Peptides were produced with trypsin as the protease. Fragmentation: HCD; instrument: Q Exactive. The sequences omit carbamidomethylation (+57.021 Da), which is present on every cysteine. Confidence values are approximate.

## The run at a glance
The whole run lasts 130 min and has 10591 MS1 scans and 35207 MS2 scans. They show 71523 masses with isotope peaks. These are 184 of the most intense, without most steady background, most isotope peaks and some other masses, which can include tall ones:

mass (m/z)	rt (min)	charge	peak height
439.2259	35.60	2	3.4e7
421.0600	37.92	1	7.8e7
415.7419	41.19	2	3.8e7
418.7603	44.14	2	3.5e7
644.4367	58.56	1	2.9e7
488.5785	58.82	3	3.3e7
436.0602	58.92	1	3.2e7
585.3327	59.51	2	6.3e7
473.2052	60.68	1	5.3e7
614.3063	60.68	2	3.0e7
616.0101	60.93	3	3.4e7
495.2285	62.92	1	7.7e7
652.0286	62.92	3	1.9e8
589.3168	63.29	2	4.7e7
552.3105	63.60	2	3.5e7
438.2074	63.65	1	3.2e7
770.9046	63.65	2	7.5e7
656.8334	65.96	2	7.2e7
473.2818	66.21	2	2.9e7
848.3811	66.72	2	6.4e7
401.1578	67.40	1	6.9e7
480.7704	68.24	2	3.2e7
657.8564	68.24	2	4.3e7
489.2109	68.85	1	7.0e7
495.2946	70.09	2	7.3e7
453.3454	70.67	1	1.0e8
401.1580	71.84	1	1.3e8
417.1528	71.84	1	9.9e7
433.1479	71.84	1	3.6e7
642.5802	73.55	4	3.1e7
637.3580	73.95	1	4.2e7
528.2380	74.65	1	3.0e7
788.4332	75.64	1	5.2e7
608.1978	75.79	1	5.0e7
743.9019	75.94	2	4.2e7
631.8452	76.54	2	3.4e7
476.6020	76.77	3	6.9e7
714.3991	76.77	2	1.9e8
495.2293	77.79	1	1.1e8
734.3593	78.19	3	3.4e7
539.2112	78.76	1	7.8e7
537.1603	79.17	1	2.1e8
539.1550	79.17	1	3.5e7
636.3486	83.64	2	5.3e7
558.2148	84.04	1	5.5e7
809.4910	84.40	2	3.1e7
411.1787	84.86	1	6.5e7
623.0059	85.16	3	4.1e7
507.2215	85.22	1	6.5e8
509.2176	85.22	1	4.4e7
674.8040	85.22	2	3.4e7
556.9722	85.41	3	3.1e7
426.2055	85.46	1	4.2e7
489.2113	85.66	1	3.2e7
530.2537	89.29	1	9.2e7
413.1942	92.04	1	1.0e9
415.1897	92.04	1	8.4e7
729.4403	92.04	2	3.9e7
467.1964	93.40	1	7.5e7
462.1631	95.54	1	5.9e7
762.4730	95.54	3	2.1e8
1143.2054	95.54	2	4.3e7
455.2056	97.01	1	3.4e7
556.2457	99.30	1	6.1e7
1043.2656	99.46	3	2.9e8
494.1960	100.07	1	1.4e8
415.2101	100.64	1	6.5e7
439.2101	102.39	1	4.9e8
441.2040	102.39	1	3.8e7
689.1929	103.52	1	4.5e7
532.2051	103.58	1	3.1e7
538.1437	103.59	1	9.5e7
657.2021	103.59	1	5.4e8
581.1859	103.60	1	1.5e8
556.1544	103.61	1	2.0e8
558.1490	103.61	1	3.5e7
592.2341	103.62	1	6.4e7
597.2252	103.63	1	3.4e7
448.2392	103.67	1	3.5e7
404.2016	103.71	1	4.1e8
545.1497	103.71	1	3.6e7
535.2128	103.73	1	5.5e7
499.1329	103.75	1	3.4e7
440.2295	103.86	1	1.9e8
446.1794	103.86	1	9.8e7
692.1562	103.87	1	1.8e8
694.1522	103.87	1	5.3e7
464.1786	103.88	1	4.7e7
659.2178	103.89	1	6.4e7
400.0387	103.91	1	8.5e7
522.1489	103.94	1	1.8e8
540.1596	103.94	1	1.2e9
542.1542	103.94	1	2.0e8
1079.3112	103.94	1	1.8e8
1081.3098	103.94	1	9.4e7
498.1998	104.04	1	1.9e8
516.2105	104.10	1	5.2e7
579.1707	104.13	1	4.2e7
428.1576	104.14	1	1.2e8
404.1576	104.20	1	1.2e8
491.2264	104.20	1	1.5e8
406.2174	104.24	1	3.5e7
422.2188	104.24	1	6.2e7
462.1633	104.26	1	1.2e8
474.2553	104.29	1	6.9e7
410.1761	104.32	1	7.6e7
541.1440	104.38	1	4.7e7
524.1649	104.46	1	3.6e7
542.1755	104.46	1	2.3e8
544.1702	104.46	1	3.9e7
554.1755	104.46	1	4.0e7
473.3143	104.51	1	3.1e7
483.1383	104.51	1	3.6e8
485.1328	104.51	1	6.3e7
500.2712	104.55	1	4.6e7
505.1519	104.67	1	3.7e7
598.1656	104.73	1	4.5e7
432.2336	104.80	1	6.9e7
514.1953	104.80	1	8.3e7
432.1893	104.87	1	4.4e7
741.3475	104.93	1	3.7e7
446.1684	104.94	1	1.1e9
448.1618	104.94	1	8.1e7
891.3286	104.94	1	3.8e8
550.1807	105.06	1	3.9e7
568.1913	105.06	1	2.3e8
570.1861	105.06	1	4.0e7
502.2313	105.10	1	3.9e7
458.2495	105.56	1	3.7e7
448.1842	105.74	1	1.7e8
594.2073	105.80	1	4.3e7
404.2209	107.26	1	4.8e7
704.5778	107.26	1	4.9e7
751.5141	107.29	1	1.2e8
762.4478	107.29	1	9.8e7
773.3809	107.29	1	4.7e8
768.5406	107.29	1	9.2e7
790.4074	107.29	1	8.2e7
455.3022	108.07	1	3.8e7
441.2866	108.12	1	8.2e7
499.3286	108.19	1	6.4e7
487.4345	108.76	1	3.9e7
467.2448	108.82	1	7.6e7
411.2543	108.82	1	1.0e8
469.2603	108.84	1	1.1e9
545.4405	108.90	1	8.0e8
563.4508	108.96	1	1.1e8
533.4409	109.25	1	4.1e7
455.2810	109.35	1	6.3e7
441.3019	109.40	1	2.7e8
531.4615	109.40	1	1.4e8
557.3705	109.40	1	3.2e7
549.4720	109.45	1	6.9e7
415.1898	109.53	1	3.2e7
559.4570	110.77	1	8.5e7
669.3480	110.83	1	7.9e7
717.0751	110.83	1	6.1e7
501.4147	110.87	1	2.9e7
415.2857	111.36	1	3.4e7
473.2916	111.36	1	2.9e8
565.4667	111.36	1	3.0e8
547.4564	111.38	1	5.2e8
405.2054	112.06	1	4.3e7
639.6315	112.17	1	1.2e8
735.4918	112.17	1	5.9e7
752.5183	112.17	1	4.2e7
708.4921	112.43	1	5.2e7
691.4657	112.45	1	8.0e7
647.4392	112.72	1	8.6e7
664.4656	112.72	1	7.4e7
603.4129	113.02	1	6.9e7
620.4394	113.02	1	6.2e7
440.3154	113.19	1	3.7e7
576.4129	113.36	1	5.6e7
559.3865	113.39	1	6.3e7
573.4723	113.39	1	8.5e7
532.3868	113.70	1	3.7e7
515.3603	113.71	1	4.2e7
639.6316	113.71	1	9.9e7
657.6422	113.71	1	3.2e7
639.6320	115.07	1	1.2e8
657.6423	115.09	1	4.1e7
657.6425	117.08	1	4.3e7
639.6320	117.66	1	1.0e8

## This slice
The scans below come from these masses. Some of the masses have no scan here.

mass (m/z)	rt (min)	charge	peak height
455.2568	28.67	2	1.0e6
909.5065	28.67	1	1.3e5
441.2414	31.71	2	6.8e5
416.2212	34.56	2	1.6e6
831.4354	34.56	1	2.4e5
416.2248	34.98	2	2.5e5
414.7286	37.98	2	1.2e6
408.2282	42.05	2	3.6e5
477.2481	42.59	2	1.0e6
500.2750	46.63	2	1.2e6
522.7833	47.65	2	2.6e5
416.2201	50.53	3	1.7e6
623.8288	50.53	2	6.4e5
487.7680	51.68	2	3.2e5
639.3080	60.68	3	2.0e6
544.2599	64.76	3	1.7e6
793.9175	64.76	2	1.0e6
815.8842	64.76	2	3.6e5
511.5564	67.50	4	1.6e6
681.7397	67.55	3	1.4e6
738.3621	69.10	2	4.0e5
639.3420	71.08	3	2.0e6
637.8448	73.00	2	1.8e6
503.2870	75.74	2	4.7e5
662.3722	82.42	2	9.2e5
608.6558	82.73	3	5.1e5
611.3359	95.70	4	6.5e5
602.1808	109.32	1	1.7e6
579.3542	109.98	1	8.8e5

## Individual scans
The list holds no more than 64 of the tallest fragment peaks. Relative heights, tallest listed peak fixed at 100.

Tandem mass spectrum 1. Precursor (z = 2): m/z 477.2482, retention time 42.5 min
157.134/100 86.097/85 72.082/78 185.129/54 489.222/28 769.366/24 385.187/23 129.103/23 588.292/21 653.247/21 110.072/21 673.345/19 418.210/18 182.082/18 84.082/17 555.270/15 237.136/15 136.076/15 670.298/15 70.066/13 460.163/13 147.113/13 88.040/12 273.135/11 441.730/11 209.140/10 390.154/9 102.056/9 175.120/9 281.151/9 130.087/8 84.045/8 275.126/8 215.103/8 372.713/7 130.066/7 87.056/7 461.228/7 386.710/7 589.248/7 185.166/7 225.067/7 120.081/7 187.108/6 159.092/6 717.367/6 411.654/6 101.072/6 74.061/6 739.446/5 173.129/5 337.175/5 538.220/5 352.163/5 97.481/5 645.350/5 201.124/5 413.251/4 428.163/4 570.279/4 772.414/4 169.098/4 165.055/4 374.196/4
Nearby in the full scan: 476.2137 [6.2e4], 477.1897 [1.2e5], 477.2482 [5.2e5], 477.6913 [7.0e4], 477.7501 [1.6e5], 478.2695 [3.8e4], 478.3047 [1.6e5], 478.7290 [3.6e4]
Peak annotations:
mz,ion
182.082,y1 +Y
281.151,y2 +V
418.210,y3 +H
555.270,y4 +H
670.298,y5 +D
769.366,y6 +V
385.187,y6²⁺
441.730,y7²⁺ +L
185.129,b2 +AL
673.345,b6
337.175,b6²⁺
772.414,b7 +V
386.710,b7²⁺
157.134,a2
645.350,a6
187.108,internal VD-CO
209.140,internal HV-CO
215.103,internal VD
237.136,internal HV
275.126,internal HH
352.163,internal VDH
374.196,internal HHV
390.154,internal DHH
489.222,internal VDHH
72.082,V immonium
86.097,L/I immonium
88.040,D immonium
110.072,H immonium
136.076,Y immonium
Possible identities: {"ALVDHHVY": 0.99}

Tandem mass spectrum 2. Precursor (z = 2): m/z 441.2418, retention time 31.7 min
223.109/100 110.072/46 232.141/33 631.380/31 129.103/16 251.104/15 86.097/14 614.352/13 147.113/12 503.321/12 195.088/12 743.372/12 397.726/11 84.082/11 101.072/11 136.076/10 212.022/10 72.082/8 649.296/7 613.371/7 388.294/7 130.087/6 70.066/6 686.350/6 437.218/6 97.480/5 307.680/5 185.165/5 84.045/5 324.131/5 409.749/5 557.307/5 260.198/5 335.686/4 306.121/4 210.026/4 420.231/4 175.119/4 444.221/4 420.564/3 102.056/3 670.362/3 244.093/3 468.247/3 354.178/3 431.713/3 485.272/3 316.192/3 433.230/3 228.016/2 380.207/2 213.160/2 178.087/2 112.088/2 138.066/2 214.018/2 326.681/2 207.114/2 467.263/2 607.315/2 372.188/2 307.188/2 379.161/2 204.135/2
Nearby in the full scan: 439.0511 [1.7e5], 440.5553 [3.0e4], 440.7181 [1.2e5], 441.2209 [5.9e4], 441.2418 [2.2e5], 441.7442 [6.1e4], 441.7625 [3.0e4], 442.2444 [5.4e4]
Peak annotations:
mz,ion
147.113,y1 +K
260.198,y2 +L
388.294,y3 +K
503.321,y4 +D
631.380,y5 +Q
316.192,y5²⁺
397.726,y6²⁺ +Y
251.104,b2 +SY
379.161,b3 +Q
129.103,y1-H2O
130.087,y1-NH3
613.371,y5-H2O
614.352,y5-NH3
307.188,y5-H2O²⁺
307.680,y5-NH3²⁺
223.109,a2
244.093,internal QD
372.188,internal QDK
485.272,internal QDKL
84.045,Q-NH3 immonium
84.082,K-NH3 immonium
86.097,L/I immonium
101.072,Q immonium
136.076,Y immonium
Possible identities: {"SYQDKLK": 0.99}

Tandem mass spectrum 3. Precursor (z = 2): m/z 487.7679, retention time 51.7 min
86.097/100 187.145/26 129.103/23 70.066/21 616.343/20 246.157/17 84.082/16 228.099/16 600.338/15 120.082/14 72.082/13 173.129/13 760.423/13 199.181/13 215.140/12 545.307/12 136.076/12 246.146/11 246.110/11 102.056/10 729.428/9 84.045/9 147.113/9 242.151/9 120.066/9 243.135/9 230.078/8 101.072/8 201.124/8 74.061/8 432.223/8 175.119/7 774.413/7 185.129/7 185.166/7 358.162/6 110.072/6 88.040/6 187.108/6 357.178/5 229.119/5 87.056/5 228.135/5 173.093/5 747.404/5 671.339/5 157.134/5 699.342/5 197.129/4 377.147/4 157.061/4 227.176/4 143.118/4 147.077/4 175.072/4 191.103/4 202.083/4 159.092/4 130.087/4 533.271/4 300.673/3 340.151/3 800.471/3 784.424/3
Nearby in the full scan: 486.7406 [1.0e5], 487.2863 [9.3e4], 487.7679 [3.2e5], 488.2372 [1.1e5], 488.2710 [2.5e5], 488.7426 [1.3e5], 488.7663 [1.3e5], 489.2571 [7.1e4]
Peak annotations:
mz,ion
175.119,y1 +R
246.157,y2 +A
432.223,y4 +AD
545.307,y5 +I
616.343,y6 +A
729.428,y7 +L
800.471,y8 +A
175.072,b2 +SS
246.110,b3 +A
157.061,b2-H2O
228.099,b3-H2O
147.077,a2
86.097,L/I immonium
88.040,D immonium
Possible identities: {"SSALAIADAR": 0.99}

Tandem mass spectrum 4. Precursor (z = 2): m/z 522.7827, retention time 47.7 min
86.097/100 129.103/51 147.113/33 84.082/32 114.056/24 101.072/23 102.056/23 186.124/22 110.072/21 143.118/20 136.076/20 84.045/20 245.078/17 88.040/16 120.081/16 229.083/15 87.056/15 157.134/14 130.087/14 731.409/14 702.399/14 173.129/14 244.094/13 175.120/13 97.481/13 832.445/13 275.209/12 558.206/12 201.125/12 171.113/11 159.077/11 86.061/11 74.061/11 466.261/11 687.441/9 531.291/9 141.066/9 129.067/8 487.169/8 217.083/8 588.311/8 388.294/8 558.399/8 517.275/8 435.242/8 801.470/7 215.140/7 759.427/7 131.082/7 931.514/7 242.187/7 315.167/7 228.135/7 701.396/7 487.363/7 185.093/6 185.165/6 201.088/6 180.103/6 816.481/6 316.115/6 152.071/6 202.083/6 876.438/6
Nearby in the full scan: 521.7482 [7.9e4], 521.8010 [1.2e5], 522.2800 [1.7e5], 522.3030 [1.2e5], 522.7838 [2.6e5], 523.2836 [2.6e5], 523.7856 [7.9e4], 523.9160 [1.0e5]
Peak annotations:
mz,ion
147.113,y1 +K
275.209,y2 +K
388.294,y3 +L
487.363,y4 +V
558.399,y5 +A
687.441,y6 +E
816.481,y7 +E
931.514,y8 +D
466.261,y8²⁺
114.056,b1 +[Acetyl]-A
229.083,b2 +D
487.169,b4 +EE
558.206,b5 +A
129.103,y1-H2O
130.087,y1-NH3
86.061,a1
201.088,a2
84.045,E-H2O immonium
84.082,K-NH3 immonium
86.097,L/I immonium
88.040,D immonium
102.056,E immonium
Possible identities: {"[Acetyl]-ADEEAVLKK": 0.99}

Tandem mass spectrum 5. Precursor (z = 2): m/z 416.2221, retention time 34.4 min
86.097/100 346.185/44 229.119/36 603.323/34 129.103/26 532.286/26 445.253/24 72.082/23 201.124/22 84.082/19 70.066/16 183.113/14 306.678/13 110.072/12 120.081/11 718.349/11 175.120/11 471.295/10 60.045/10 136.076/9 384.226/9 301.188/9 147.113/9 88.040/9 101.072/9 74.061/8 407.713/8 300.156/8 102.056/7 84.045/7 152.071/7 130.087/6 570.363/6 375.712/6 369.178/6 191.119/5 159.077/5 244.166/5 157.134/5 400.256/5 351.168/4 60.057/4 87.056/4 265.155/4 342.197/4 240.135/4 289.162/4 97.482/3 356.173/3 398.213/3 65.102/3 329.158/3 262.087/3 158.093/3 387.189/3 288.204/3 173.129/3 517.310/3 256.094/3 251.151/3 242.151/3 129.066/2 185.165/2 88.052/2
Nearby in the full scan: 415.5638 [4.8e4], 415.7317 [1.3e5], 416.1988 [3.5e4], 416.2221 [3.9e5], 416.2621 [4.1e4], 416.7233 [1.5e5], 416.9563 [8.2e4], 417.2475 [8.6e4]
Peak annotations:
mz,ion
147.113,y1 +K
244.166,y2 +P
301.188,y3 +G
400.256,y4 +V
471.295,y5 +A
570.363,y6 +V
262.087,b2 +M[Oxidation]N
129.103,y1-H2O
130.087,y1-NH3
384.226,p-CH4SO²⁺
407.713,p-NH3²⁺
70.066,P immonium
72.082,V immonium
84.082,K-NH3 immonium
87.056,N immonium
Possible identities: {"M[Oxidation]NVAVGPK": 0.85}

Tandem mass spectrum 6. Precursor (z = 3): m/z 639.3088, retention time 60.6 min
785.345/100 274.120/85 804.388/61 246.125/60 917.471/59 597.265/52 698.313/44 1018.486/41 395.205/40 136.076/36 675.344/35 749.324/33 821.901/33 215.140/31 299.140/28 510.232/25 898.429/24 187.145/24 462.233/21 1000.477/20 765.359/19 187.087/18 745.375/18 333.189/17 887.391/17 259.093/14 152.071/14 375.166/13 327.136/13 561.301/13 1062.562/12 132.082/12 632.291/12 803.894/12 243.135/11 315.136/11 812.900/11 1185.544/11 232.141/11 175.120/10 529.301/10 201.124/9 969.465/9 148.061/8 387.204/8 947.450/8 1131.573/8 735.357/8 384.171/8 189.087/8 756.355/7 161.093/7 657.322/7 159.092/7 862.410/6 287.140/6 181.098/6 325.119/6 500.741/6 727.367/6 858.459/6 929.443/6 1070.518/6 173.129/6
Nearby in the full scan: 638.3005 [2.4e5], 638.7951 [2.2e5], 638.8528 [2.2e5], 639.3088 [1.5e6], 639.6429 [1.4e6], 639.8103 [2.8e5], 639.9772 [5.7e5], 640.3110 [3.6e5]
Peak annotations:
mz,ion
175.120,y1 +R
232.141,y2 +G
395.205,y3 +Y
510.232,y4 +D
597.265,y5 +S
698.313,y6 +T
785.345,y7 +S
898.429,y8 +L
969.465,y9 +A
1070.518,y10 +T
1185.544,y11 +D
657.322,y12²⁺ +K
765.359,y14²⁺ +SE
821.901,y15²⁺ +I
274.120,b2 +AW[Oxidation]
387.204,b3 +I
947.450,b8
1018.486,b9 +A
1131.573,b10 +L
384.171,y7-H2O²⁺
756.355,y14-H2O²⁺
812.900,y15-H2O²⁺
929.443,b8-H2O
1000.477,b9-H2O
500.741,b9-H2O²⁺
246.125,a2
161.093,internal ST-CO
173.129,internal IS-CO
189.087,internal ST
201.124,internal IS
136.076,Y immonium
159.092,W immonium
Possible identities: {"AW[Oxidation]ISEKDTALSTSDYGR": 0.75}

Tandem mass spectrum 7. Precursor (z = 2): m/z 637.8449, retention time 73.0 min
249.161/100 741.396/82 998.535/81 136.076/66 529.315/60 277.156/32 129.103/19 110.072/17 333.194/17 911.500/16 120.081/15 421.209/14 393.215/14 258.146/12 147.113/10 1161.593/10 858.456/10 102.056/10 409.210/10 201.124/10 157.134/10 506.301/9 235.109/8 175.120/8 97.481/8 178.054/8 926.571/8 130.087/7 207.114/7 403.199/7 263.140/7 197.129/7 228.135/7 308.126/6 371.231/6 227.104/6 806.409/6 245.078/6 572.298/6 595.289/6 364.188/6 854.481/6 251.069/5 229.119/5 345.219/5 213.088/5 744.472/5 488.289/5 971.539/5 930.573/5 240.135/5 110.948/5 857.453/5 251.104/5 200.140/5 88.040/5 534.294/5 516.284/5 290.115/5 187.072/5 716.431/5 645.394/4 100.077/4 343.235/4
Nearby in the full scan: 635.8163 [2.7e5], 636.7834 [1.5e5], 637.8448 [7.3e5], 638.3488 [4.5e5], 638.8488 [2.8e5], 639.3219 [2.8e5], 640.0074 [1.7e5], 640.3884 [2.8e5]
Peak annotations:
mz,ion
147.113,y1 +K
333.194,y2 +W
529.315,y4 +PV
741.396,y6 +PD
854.481,y7 +L
911.500,y8 +G
998.535,y9 +S
1161.593,y10 +Y
277.156,b2 +IY
364.188,b3 +S
421.209,b4 +G
534.294,b5 +L
129.103,y1-H2O
130.087,y1-NH3
572.298,y10-H2O²⁺
403.199,b4-H2O
516.284,b5-H2O
249.161,a2
393.215,a4
506.301,a5
197.129,internal PV
213.088,internal PD
240.135,internal SGL-H2O
251.104,internal YS
258.146,internal SGL
290.115,internal YSG-H2O
308.126,internal YSG
409.210,internal PDPV
595.289,internal PDPVW
88.040,D immonium
136.076,Y immonium
Possible identities: {"IYSGLPDPVWK": 0.99}

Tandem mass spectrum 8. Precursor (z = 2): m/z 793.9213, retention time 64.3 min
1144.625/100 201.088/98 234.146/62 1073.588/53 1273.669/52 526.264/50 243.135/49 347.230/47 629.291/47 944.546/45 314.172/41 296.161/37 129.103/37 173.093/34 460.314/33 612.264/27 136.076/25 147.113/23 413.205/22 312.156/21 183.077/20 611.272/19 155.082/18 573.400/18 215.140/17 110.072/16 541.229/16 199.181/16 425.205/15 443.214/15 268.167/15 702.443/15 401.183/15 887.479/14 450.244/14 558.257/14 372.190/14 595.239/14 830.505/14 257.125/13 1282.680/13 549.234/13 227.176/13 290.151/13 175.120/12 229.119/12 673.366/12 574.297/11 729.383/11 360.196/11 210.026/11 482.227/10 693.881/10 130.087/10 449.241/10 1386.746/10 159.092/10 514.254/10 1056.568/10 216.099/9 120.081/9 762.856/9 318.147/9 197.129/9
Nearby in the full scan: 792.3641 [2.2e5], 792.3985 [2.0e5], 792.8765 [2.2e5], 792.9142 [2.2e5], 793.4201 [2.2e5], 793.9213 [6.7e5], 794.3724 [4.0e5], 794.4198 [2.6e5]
Peak annotations:
mz,ion
147.113,y1 +K
234.146,y2 +S
347.230,y3 +L
460.314,y4 +L
573.400,y5 +L
702.443,y6 +E
830.505,y7 +Q
944.546,y8 +N
1073.588,y9 +E
1144.625,y10 +A
1273.669,y11 +E
1386.746,y12 +L
693.881,y12²⁺
201.088,b2 +EA
314.172,b3 +L
443.214,b4 +E
514.254,b5 +A
129.103,y1-H2O
130.087,y1-NH3
1056.568,y9-NH3
183.077,b2-H2O
296.161,b3-H2O
425.205,b4-H2O
173.093,a2
199.181,internal LL-CO
215.140,internal LE-CO
227.176,internal LL
243.135,internal LE
Possible identities: {"EALEAENQELLLSK": 0.99}

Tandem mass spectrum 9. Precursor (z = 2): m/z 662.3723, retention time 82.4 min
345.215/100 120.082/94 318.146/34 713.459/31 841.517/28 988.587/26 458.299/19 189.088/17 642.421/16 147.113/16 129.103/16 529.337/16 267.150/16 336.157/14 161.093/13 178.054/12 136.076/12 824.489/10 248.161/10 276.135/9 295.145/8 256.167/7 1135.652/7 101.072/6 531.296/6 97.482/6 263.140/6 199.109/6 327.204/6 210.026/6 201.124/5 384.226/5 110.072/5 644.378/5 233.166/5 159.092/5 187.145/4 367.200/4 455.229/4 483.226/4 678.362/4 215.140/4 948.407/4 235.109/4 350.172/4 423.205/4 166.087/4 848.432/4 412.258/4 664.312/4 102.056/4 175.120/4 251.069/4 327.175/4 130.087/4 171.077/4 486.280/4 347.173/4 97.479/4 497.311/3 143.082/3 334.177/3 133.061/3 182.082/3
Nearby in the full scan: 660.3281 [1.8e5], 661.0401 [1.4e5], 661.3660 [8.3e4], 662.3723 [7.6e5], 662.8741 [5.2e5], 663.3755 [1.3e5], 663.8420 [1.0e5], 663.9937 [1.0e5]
Peak annotations:
mz,ion
147.113,y1 +K
248.161,y2 +T
345.215,y3 +P
458.299,y4 +I
529.337,y5 +A
642.421,y6 +L
713.459,y7 +A
841.517,y8 +Q
988.587,y9 +F
1135.652,y10 +F
189.088,b2 +TS
336.157,b3 +F
483.226,b4 +F
129.103,y1-H2O
130.087,y1-NH3
327.204,y3-H2O
824.489,y8-NH3
412.258,y8-H2O²⁺
486.280,y9-NH3²⁺
171.077,b2-H2O
318.146,b3-H2O
664.312,b6-H2O
848.432,b8-H2O
161.093,a2
455.229,a4
199.109,internal PT
235.109,internal SF
256.167,internal ALA
267.150,internal FF-CO
276.135,internal FQ
295.145,internal FF
347.173,internal FQA
384.226,internal QALA
423.205,internal FFQ
101.072,Q immonium
120.082,F immonium
Possible identities: {"TSFFQALAIPTK": 0.99}

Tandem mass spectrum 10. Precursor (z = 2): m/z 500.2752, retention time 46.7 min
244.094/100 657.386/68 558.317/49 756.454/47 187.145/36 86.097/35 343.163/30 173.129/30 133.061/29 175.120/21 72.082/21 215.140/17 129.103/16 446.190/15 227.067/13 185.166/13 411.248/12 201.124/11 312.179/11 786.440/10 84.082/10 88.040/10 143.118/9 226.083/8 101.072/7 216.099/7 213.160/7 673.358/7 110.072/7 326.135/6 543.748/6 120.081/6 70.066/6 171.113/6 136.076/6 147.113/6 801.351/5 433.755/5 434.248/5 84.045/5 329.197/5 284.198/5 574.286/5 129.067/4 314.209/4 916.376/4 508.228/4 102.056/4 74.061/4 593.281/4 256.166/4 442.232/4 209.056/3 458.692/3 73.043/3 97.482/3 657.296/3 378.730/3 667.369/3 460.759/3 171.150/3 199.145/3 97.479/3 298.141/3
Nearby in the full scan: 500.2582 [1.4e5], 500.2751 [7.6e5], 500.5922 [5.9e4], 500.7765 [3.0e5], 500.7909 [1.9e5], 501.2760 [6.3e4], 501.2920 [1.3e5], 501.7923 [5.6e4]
Peak annotations:
mz,ion
175.120,y1 +R
312.179,y2 +H
411.248,y3 +V
558.317,y4 +F
657.386,y5 +V
329.197,y5²⁺
756.454,y6 +V
378.730,y6²⁺
244.094,b2 +DQ
343.163,b3 +V
442.232,b4 +V
434.248,y7-NH3²⁺
226.083,b2-H2O
227.067,b2-NH3
326.135,b3-NH3
88.040,a1
216.099,a2
171.150,internal VV-CO
199.145,internal VV
72.082,V immonium
84.045,Q-NH3 immonium
101.072,Q immonium
110.072,H immonium
120.081,F immonium
Possible identities: {"DQVVFVHR": 0.99}

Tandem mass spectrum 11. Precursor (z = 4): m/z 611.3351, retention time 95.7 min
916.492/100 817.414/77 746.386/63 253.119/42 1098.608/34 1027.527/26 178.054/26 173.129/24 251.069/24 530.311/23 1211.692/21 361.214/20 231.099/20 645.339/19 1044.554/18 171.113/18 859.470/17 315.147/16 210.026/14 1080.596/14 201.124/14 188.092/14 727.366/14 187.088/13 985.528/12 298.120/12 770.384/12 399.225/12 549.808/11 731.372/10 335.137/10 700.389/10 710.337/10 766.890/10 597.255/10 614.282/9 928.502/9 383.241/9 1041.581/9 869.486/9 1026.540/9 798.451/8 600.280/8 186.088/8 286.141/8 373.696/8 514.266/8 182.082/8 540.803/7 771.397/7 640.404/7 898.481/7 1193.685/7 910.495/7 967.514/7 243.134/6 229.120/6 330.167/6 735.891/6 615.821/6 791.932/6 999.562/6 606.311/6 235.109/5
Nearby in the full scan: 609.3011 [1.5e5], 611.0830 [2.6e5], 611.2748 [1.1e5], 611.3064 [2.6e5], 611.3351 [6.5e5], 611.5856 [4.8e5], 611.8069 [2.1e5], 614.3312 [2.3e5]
Peak annotations:
mz,ion
383.241,y3 +HVK
530.311,y4 +F
645.339,y5 +D
746.386,y6 +T
373.696,y6²⁺
859.470,y7 +L
916.492,y8 +G
1044.554,y9 +Q
615.821,y10²⁺ +W
171.113,b2 +LG
399.225,b4 +LD
640.404,b6 +LK
1098.608,b10
549.808,b10²⁺
1211.692,b11 +L
791.932,b14²⁺ +WQG
898.481,y8-H2O
1026.540,y9-H2O
1027.527,y9-NH3
514.266,y9-NH3²⁺
771.397,y13-H2O²⁺
1080.596,b10-H2O
540.803,b10-H2O²⁺
1193.685,b11-H2O
186.088,internal QG
201.124,internal LD-CO
229.120,internal LD
243.134,internal LE
286.141,internal GLD
315.147,internal WQ
330.167,internal DTL
Possible identities: {"LGLDLKLEDTLWQGLTDFHVK as its M+1 isotope": 0.99}

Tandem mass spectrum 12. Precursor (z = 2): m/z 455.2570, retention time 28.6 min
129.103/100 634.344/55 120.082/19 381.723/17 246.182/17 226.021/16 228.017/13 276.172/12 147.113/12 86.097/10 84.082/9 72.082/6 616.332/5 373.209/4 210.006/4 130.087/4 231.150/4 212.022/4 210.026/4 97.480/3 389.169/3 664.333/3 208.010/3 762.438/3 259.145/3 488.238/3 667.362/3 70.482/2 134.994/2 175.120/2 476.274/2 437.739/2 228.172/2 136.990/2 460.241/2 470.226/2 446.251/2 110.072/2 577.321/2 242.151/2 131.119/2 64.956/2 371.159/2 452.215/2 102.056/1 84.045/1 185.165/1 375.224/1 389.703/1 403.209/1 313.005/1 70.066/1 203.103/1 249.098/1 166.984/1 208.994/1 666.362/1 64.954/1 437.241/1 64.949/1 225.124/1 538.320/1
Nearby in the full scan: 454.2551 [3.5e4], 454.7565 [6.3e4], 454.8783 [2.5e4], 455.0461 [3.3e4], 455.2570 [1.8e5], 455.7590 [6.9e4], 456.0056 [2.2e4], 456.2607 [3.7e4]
Peak annotations:
mz,ion
147.113,y1 +K
246.182,y2 +V
375.224,y3 +E
476.274,y4 +T
577.321,y5 +T
634.344,y6 +G
762.438,y7 +K
381.723,y7²⁺
276.172,b2 +FK
664.333,b6
129.103,y1-H2O
130.087,y1-NH3
228.172,y2-H2O
616.332,y6-H2O
373.209,y7-NH3²⁺
259.145,b2-NH3
446.251,p-H2O²⁺
203.103,internal TT
389.169,internal GTTE
72.082,V immonium
84.045,E-H2O immonium
84.082,K-NH3 immonium
102.056,E immonium
120.082,F immonium
Possible identities: {"FKGTTEVK": 0.99}

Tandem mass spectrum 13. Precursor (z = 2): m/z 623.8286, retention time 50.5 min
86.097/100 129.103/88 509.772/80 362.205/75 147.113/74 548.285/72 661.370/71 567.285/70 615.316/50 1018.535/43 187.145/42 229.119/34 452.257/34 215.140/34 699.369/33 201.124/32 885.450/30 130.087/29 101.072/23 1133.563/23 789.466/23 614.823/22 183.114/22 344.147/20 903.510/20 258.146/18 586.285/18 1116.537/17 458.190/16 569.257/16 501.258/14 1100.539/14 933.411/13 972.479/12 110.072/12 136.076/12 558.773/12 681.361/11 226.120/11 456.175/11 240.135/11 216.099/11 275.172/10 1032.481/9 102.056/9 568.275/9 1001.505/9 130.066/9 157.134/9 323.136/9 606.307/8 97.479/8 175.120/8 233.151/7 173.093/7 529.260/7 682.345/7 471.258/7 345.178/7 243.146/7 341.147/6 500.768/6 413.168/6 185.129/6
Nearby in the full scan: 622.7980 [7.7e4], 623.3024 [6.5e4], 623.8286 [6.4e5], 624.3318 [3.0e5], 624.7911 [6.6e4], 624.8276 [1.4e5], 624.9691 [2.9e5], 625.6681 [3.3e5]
Peak annotations:
mz,ion
147.113,y1 +K
275.172,y2 +Q
362.205,y3 +S
548.285,y4 +W
661.370,y5 +L
789.466,y6 +K
903.510,y7 +N
452.257,y7²⁺
1018.535,y8 +D
509.772,y8²⁺
1133.563,y9 +D
567.285,y9²⁺
229.119,b2 +LD
344.147,b3 +D
458.190,b4 +N
586.285,b5 +K
699.369,b6 +L
885.450,b7 +W
972.479,b8 +S
1100.539,b9 +Q
129.103,y1-H2O
130.087,y1-NH3
258.146,y2-NH3
345.178,y3-NH3
1001.505,y8-NH3
500.768,y8-H2O²⁺
501.258,y8-NH3²⁺
1116.537,y9-NH3
558.773,y9-NH3²⁺
568.275,b5-H2O
569.257,b5-NH3
681.361,b6-H2O
682.345,b6-NH3
201.124,a2
614.823,p-H2O²⁺
615.316,p-NH3²⁺
216.099,internal SQ
243.146,internal NK
471.258,internal DNKL
86.097,L/I immonium
101.072,Q immonium
Possible identities: {"LDDNKLWSQK": 0.99}

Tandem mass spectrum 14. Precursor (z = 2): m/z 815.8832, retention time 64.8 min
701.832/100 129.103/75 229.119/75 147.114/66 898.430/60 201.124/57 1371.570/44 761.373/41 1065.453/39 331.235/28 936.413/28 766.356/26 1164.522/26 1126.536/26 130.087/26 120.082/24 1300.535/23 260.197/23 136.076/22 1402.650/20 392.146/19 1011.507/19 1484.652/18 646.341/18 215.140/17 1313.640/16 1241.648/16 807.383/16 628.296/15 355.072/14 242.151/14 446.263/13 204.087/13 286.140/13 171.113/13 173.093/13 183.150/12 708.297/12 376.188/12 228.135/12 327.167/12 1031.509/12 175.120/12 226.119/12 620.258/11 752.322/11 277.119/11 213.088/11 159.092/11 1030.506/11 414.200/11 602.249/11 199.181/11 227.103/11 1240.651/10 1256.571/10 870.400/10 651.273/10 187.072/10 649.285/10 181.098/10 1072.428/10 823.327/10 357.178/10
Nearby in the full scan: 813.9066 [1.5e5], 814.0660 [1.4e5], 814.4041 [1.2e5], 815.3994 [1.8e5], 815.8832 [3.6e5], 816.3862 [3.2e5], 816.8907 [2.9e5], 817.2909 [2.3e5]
Peak annotations:
mz,ion
147.114,y1 +K
260.197,y2 +I
331.235,y3 +A
446.263,y4 +D
646.341,y6 +AE
761.373,y7 +D
898.430,y8 +H
1011.507,y9 +L
1126.536,y10 +D
628.296,y11²⁺ +E
1402.650,y12 +F
701.832,y12²⁺
766.356,y13²⁺ +E
229.119,b2 +VE
376.188,b3 +F
620.258,b5 +ED
870.400,b7 +LH
1300.535,b11
1371.570,b12 +A
1484.652,b13 +I
129.103,y1-H2O
130.087,y1-NH3
602.249,b5-H2O
201.124,a2
187.072,internal DA
277.119,internal EF
392.146,internal FED
120.082,F immonium
Possible identities: {"VEFEDLHDAEDAIK": 0.99}

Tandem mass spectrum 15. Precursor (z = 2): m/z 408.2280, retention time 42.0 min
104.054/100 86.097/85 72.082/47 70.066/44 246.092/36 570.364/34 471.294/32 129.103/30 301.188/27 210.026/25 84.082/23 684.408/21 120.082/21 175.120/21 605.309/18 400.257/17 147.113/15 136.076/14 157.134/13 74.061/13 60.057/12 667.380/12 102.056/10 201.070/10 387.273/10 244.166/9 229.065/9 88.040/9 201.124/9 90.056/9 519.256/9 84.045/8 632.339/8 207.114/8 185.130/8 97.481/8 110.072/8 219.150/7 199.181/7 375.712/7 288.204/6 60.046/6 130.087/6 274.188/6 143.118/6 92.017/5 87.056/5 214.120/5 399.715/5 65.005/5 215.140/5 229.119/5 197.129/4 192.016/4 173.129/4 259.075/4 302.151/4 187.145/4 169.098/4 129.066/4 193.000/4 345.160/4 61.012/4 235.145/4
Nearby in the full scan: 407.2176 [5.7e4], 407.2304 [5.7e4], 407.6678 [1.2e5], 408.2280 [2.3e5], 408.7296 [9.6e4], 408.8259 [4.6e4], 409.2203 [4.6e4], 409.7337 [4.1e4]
Against scan 5, this peptide measures about 15.99 Da lighter. Recurring here: that scan's y1, y2, y3, y4, y5 and y6. Moved by the same mass: that scan's b2 to 246.092.
Peak annotations:
mz,ion
147.113,y1 +K
244.166,y2 +P
301.188,y3 +G
400.257,y4 +V
471.294,y5 +A
570.364,y6 +V
684.408,y7 +N
246.092,b2 +MN
345.160,b3 +V
129.103,y1-H2O
130.087,y1-NH3
667.380,y7-NH3
229.065,b2-NH3
399.715,p-NH3²⁺
214.120,internal NV
70.066,P immonium
72.082,V immonium
84.082,K-NH3 immonium
87.056,N immonium
104.054,M immonium
Possible identities: {"MNVAVGPK": 0.99}

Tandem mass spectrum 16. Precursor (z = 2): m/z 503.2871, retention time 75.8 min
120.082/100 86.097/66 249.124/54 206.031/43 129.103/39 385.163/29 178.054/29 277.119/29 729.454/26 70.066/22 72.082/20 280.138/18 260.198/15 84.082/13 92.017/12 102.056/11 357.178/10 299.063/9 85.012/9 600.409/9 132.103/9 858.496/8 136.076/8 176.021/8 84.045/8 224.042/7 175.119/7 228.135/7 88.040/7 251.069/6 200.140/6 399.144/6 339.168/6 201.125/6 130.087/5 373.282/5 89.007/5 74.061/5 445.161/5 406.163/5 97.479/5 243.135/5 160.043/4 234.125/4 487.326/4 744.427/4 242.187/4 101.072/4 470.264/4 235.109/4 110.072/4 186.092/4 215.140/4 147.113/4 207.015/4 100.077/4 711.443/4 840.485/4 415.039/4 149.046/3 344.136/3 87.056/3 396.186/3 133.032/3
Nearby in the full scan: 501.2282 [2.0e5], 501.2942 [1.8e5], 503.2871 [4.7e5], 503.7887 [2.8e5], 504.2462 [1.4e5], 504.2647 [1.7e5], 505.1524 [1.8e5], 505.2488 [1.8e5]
Peak annotations:
mz,ion
132.103,y1 +L
260.198,y2 +K
373.282,y3 +L
487.326,y4 +N
600.409,y5 +L
729.454,y6 +E
858.496,y7 +E
277.119,b2 +FE
406.163,b3 +E
242.187,y2-H2O
711.443,y6-H2O
840.485,y7-H2O
249.124,a2
200.140,internal LN-CO
215.140,internal EL-CO
228.135,internal LN
243.135,internal EL
339.168,internal ELN-H2O
357.178,internal ELN
470.264,internal ELNL
84.045,E-H2O immonium
84.082,K-NH3 immonium
86.097,L/I immonium
87.056,N immonium
102.056,E immonium
120.082,F immonium
Possible identities: {"FEELNLKL": 0.99}

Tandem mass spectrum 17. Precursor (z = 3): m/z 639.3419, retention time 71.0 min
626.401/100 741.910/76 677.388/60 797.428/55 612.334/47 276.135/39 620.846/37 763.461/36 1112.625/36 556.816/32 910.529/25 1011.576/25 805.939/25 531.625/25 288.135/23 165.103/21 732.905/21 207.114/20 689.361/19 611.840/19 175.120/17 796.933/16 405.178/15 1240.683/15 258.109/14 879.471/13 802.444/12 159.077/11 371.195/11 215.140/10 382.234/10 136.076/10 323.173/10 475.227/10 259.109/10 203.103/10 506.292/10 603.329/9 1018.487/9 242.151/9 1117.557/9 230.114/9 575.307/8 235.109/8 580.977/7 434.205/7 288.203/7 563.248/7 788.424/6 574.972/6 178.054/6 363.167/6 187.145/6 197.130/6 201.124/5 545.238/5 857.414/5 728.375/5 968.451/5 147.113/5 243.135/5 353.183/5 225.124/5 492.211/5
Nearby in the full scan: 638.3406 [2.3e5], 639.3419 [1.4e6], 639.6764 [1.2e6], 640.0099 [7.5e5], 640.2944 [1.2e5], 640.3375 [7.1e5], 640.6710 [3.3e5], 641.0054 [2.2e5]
Peak annotations:
mz,ion
175.120,y1 +R
288.203,y2 +L
626.401,y5 +PQI
763.461,y6 +H
382.234,y6²⁺
910.529,y7 +F
1011.576,y8 +T
506.292,y8²⁺
1112.625,y9 +T
556.816,y9²⁺
1240.683,y10 +Q
620.846,y10²⁺
677.388,y11²⁺ +I
741.910,y12²⁺ +E
805.939,y13²⁺ +Q
879.471,y14²⁺ +F
159.077,b2 +AS
434.205,b4 +FQ
563.248,b5 +E
611.840,y10-H2O²⁺
612.334,y10-NH3²⁺
732.905,y12-H2O²⁺
796.933,y13-H2O²⁺
797.428,y13-NH3²⁺
288.135,b3-H2O
545.238,b5-H2O
203.103,internal TT
207.114,internal SF-CO
215.140,internal EI-CO
225.124,internal EI-H2O
230.114,internal QT
235.109,internal SF
242.151,internal IQ
243.135,internal EI
258.109,internal QE
276.135,internal FQ
353.183,internal QEI-H2O
363.167,internal SFQ
371.195,internal QEI
405.178,internal FQE
492.211,internal SFQE
Possible identities: {"ASFQEIQTTFHPQILR": 0.99}

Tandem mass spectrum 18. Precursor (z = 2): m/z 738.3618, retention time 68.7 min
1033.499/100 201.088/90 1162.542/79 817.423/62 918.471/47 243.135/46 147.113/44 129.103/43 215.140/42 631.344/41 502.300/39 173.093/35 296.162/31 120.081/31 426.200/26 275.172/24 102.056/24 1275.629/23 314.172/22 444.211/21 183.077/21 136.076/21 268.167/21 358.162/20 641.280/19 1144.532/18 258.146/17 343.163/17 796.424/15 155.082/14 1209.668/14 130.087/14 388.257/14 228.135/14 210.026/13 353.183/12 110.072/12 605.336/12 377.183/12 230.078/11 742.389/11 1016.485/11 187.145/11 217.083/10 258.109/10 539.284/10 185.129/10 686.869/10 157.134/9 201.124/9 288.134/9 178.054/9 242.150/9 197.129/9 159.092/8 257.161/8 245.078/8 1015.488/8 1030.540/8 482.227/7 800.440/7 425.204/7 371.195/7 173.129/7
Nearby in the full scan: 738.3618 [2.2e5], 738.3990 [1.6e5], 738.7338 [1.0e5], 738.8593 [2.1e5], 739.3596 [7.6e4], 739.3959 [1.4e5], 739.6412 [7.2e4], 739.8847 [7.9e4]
Peak annotations:
mz,ion
147.113,y1 +K
275.172,y2 +Q
388.257,y3 +L
502.300,y4 +N
631.344,y5 +E
817.423,y6 +W
918.471,y7 +T
1033.499,y8 +D
1162.542,y9 +E
1275.629,y10 +L
201.088,b2 +EA
314.172,b3 +L
129.103,y1-H2O
130.087,y1-NH3
257.161,y2-H2O
258.146,y2-NH3
1015.488,y8-H2O
1144.532,y9-H2O
183.077,b2-H2O
296.162,b3-H2O
425.204,b4-H2O
641.280,b6-H2O
102.056,a1
173.093,a2
157.134,internal AL-CO
185.129,internal AL
215.140,internal LE-CO
217.083,internal DT
228.135,internal NL
242.150,internal LQ
243.135,internal LE
245.078,internal ED
288.134,internal TW
358.162,internal LED
159.092,W immonium
Possible identities: {"EALEDTWENLQK": 0.90}

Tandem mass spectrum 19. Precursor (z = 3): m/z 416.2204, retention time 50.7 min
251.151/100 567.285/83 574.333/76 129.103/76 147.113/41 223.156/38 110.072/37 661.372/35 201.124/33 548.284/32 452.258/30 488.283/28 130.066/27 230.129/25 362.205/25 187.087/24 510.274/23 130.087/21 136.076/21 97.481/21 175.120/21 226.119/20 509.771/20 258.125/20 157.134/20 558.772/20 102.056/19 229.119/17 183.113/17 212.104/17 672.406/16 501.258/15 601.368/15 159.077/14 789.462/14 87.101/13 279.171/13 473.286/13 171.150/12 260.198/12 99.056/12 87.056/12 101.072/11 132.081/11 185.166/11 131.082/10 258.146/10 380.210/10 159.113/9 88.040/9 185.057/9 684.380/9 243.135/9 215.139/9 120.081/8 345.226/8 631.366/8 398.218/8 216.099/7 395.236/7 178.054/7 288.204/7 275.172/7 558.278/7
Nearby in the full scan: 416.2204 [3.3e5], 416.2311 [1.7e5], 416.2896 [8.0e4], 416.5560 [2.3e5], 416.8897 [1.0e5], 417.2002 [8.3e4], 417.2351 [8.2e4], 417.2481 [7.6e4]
The same neutral mass as scan 13, in a different charge state and at about the same time. Shared peaks include that scan's y2, y3, y4, y5, y6, y7²⁺, y8²⁺ and y9²⁺.
Peak annotations:
mz,ion
147.113,y1 +K
275.172,y2 +Q
362.205,y3 +S
548.284,y4 +W
661.372,y5 +L
789.462,y6 +K
395.236,y6²⁺
452.258,y7²⁺ +N
509.771,y8²⁺ +D
567.285,y9²⁺ +D
229.119,b2 +LD
129.103,y1-H2O
130.087,y1-NH3
258.146,y2-NH3
501.258,y8-NH3²⁺
558.278,y9-H2O²⁺
558.772,y9-NH3²⁺
201.124,a2
87.056,N immonium
88.040,D immonium
101.072,Q immonium
510.274,y8²⁺+i
Possible identities: {"LDDNKLWSQK": 0.99}

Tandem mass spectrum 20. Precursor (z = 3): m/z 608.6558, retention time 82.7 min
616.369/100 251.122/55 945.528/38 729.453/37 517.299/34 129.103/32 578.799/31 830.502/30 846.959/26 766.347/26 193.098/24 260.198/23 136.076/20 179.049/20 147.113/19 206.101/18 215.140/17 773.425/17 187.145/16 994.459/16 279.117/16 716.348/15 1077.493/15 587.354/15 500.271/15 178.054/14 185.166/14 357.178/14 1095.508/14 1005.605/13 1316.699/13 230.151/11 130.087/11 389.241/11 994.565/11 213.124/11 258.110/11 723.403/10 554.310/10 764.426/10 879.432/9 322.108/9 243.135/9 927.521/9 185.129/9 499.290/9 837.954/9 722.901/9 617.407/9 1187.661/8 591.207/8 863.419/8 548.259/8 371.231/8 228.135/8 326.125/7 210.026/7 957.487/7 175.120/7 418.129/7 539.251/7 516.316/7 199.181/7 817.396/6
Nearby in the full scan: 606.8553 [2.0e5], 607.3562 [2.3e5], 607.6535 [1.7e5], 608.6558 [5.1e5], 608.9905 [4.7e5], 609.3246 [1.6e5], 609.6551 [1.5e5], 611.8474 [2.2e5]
Peak annotations:
mz,ion
147.113,y1 +K
260.198,y2 +I
389.241,y3 +E
517.299,y4 +Q
616.369,y5 +V
729.453,y6 +L
830.502,y7 +T
945.528,y8 +D
1187.661,y10 +EI
1316.699,y11 +E
722.901,y12²⁺ +K
773.425,y13²⁺ +T
846.959,y14²⁺ +F
279.117,b2 +MF
766.347,b6
879.432,b7 +I
994.459,b8 +D
1095.508,b9 +T
548.259,b9²⁺
129.103,y1-H2O
130.087,y1-NH3
371.231,y3-H2O
499.290,y4-H2O
500.271,y4-NH3
927.521,y8-H2O
764.426,y13-H2O²⁺
837.954,y14-H2O²⁺
1077.493,b9-H2O
539.251,b9-H2O²⁺
251.122,a2
187.145,internal TL-CO
215.140,internal TL
228.135,internal VQ
230.151,internal TK
243.135,internal EI
258.110,internal QE
357.178,internal VQE
723.403,y12²⁺+i
Possible identities: {"MFTKEEIDTLVQEIK": 0.99}

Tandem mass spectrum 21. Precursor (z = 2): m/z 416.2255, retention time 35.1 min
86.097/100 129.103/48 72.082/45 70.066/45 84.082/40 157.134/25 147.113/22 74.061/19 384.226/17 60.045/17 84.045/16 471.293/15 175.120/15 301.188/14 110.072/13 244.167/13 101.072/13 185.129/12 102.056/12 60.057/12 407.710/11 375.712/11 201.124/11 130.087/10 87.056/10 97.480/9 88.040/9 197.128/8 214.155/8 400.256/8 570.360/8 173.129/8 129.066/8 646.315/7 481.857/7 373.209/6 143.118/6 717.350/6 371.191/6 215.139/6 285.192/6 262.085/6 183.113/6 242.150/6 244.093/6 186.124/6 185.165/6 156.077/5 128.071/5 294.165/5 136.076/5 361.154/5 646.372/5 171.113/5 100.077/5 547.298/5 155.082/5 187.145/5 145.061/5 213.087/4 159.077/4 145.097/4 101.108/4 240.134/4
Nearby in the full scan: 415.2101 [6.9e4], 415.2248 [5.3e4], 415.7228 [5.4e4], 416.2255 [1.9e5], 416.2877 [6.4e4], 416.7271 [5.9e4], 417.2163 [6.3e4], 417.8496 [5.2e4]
Same precursor as scan 5. Shared peaks include that scan's b2, y1, y2, y3, y4, y5 and y6.
Peak annotations:
mz,ion
147.113,y1 +K
244.167,y2 +P
301.188,y3 +G
400.256,y4 +V
471.293,y5 +A
570.360,y6 +V
262.085,b2 +M[Oxidation]N
361.154,b3 +V
129.103,y1-H2O
130.087,y1-NH3
384.226,p-CH4SO²⁺
407.710,p-NH3²⁺
70.066,P immonium
72.082,V immonium
84.082,K-NH3 immonium
87.056,N immonium
101.108,K immonium
Possible identities: {"M[Oxidation]NVAVGPK": 0.99}

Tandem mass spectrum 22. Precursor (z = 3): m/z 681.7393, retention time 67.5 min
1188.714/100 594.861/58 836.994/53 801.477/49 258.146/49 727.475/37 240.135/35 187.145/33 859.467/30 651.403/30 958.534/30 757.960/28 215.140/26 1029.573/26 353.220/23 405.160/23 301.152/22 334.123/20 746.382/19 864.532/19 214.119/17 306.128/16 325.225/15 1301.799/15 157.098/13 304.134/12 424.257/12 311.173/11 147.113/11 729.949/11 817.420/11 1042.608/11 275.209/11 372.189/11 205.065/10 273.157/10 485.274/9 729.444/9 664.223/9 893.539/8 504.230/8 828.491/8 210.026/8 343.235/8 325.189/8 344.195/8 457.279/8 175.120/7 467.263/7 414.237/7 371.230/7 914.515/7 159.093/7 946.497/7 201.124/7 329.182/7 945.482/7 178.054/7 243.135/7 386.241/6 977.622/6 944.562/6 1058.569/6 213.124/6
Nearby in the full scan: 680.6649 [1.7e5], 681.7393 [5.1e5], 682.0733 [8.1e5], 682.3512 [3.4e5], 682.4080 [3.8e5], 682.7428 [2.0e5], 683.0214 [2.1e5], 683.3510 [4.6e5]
Peak annotations:
mz,ion
147.113,y1 +K
275.209,y2 +K
727.475,y6
864.532,y7 +H
977.622,y8 +I
1188.714,y10 +PN
594.861,y10²⁺
1301.799,y11 +L
651.403,y11²⁺
729.444,y13²⁺ +GV
757.960,y14²⁺ +G
801.477,y15²⁺ +S
836.994,y16²⁺ +A
893.539,y17²⁺ +I
157.098,b2 +GV
258.146,b3 +T
371.230,b4 +I
240.135,b3-H2O
353.220,b4-H2O
424.257,b5-H2O
343.235,a4
187.145,internal TI-CO
201.124,internal VT
214.119,internal GGV
215.140,internal TI
243.135,internal EL
301.152,internal SGGV
325.189,internal LPN
329.182,internal IASG
729.949,y13²⁺+i
Possible identities: {"GVTIASGGVLPNIHPELLKK": 0.99}

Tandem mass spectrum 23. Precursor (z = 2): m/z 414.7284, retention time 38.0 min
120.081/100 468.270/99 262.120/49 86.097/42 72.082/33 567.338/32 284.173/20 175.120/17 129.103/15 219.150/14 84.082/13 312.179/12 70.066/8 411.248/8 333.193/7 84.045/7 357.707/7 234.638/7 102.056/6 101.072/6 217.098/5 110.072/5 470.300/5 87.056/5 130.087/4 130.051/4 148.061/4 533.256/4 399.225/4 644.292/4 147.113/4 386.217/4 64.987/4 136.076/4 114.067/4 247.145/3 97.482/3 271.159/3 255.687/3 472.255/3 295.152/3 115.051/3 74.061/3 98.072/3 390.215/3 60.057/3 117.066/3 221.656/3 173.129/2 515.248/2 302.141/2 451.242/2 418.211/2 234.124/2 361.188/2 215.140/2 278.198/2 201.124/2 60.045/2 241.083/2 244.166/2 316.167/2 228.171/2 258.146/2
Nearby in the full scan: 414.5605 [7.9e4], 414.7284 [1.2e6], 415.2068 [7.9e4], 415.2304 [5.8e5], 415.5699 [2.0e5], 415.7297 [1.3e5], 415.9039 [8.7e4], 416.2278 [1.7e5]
Peak annotations:
mz,ion
175.120,y1 +R
312.179,y2 +H
411.248,y3 +V
468.270,y4 +G
234.638,y4²⁺
567.338,y5 +V
284.173,y5²⁺
357.707,y6²⁺ +F
386.217,y7²⁺ +G
115.051,b2 +GG
262.120,b3 +F
361.188,b4 +V
418.211,b5 +G
295.152,y2-NH3
451.242,y4-NH3
87.056,a2
234.124,a3
333.193,a4
390.215,a5
219.150,internal FV-CO
247.145,internal FV
72.082,V immonium
110.072,H immonium
120.081,F immonium
Possible identities: {"GGFVGVHR": 0.99}

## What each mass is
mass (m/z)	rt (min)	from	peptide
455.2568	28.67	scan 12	FKGTTEVK
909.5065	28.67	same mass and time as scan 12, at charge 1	FKGTTEVK
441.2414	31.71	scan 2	SYQDKLK
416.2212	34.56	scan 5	M[Oxidation]NVAVGPK
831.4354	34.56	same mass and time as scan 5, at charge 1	M[Oxidation]NVAVGPK
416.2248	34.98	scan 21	M[Oxidation]NVAVGPK
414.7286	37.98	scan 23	GGFVGVHR
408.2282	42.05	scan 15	MNVAVGPK
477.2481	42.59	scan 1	ALVDHHVY
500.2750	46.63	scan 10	DQVVFVHR
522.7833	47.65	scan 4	[Acetyl]-ADEEAVLKK
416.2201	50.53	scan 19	LDDNKLWSQK
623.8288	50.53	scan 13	LDDNKLWSQK
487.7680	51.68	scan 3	SSALAIADAR
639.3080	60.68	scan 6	AW[Oxidation]ISEKDTALSTSDYGR (uncertain)
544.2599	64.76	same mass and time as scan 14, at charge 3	VEFEDLHDAEDAIK
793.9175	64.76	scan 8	EALEAENQELLLSK
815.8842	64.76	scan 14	VEFEDLHDAEDAIK
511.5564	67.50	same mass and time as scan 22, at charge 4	GVTIASGGVLPNIHPELLKK
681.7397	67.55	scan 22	GVTIASGGVLPNIHPELLKK
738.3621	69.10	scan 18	EALEDTWENLQK
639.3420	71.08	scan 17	ASFQEIQTTFHPQILR
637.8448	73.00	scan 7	IYSGLPDPVWK
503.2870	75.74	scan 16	FEELNLKL
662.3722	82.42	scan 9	TSFFQALAIPTK
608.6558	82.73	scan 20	MFTKEEIDTLVQEIK
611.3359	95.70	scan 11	LGLDLKLEDTLWQGLTDFHVK as its M+1 isotope
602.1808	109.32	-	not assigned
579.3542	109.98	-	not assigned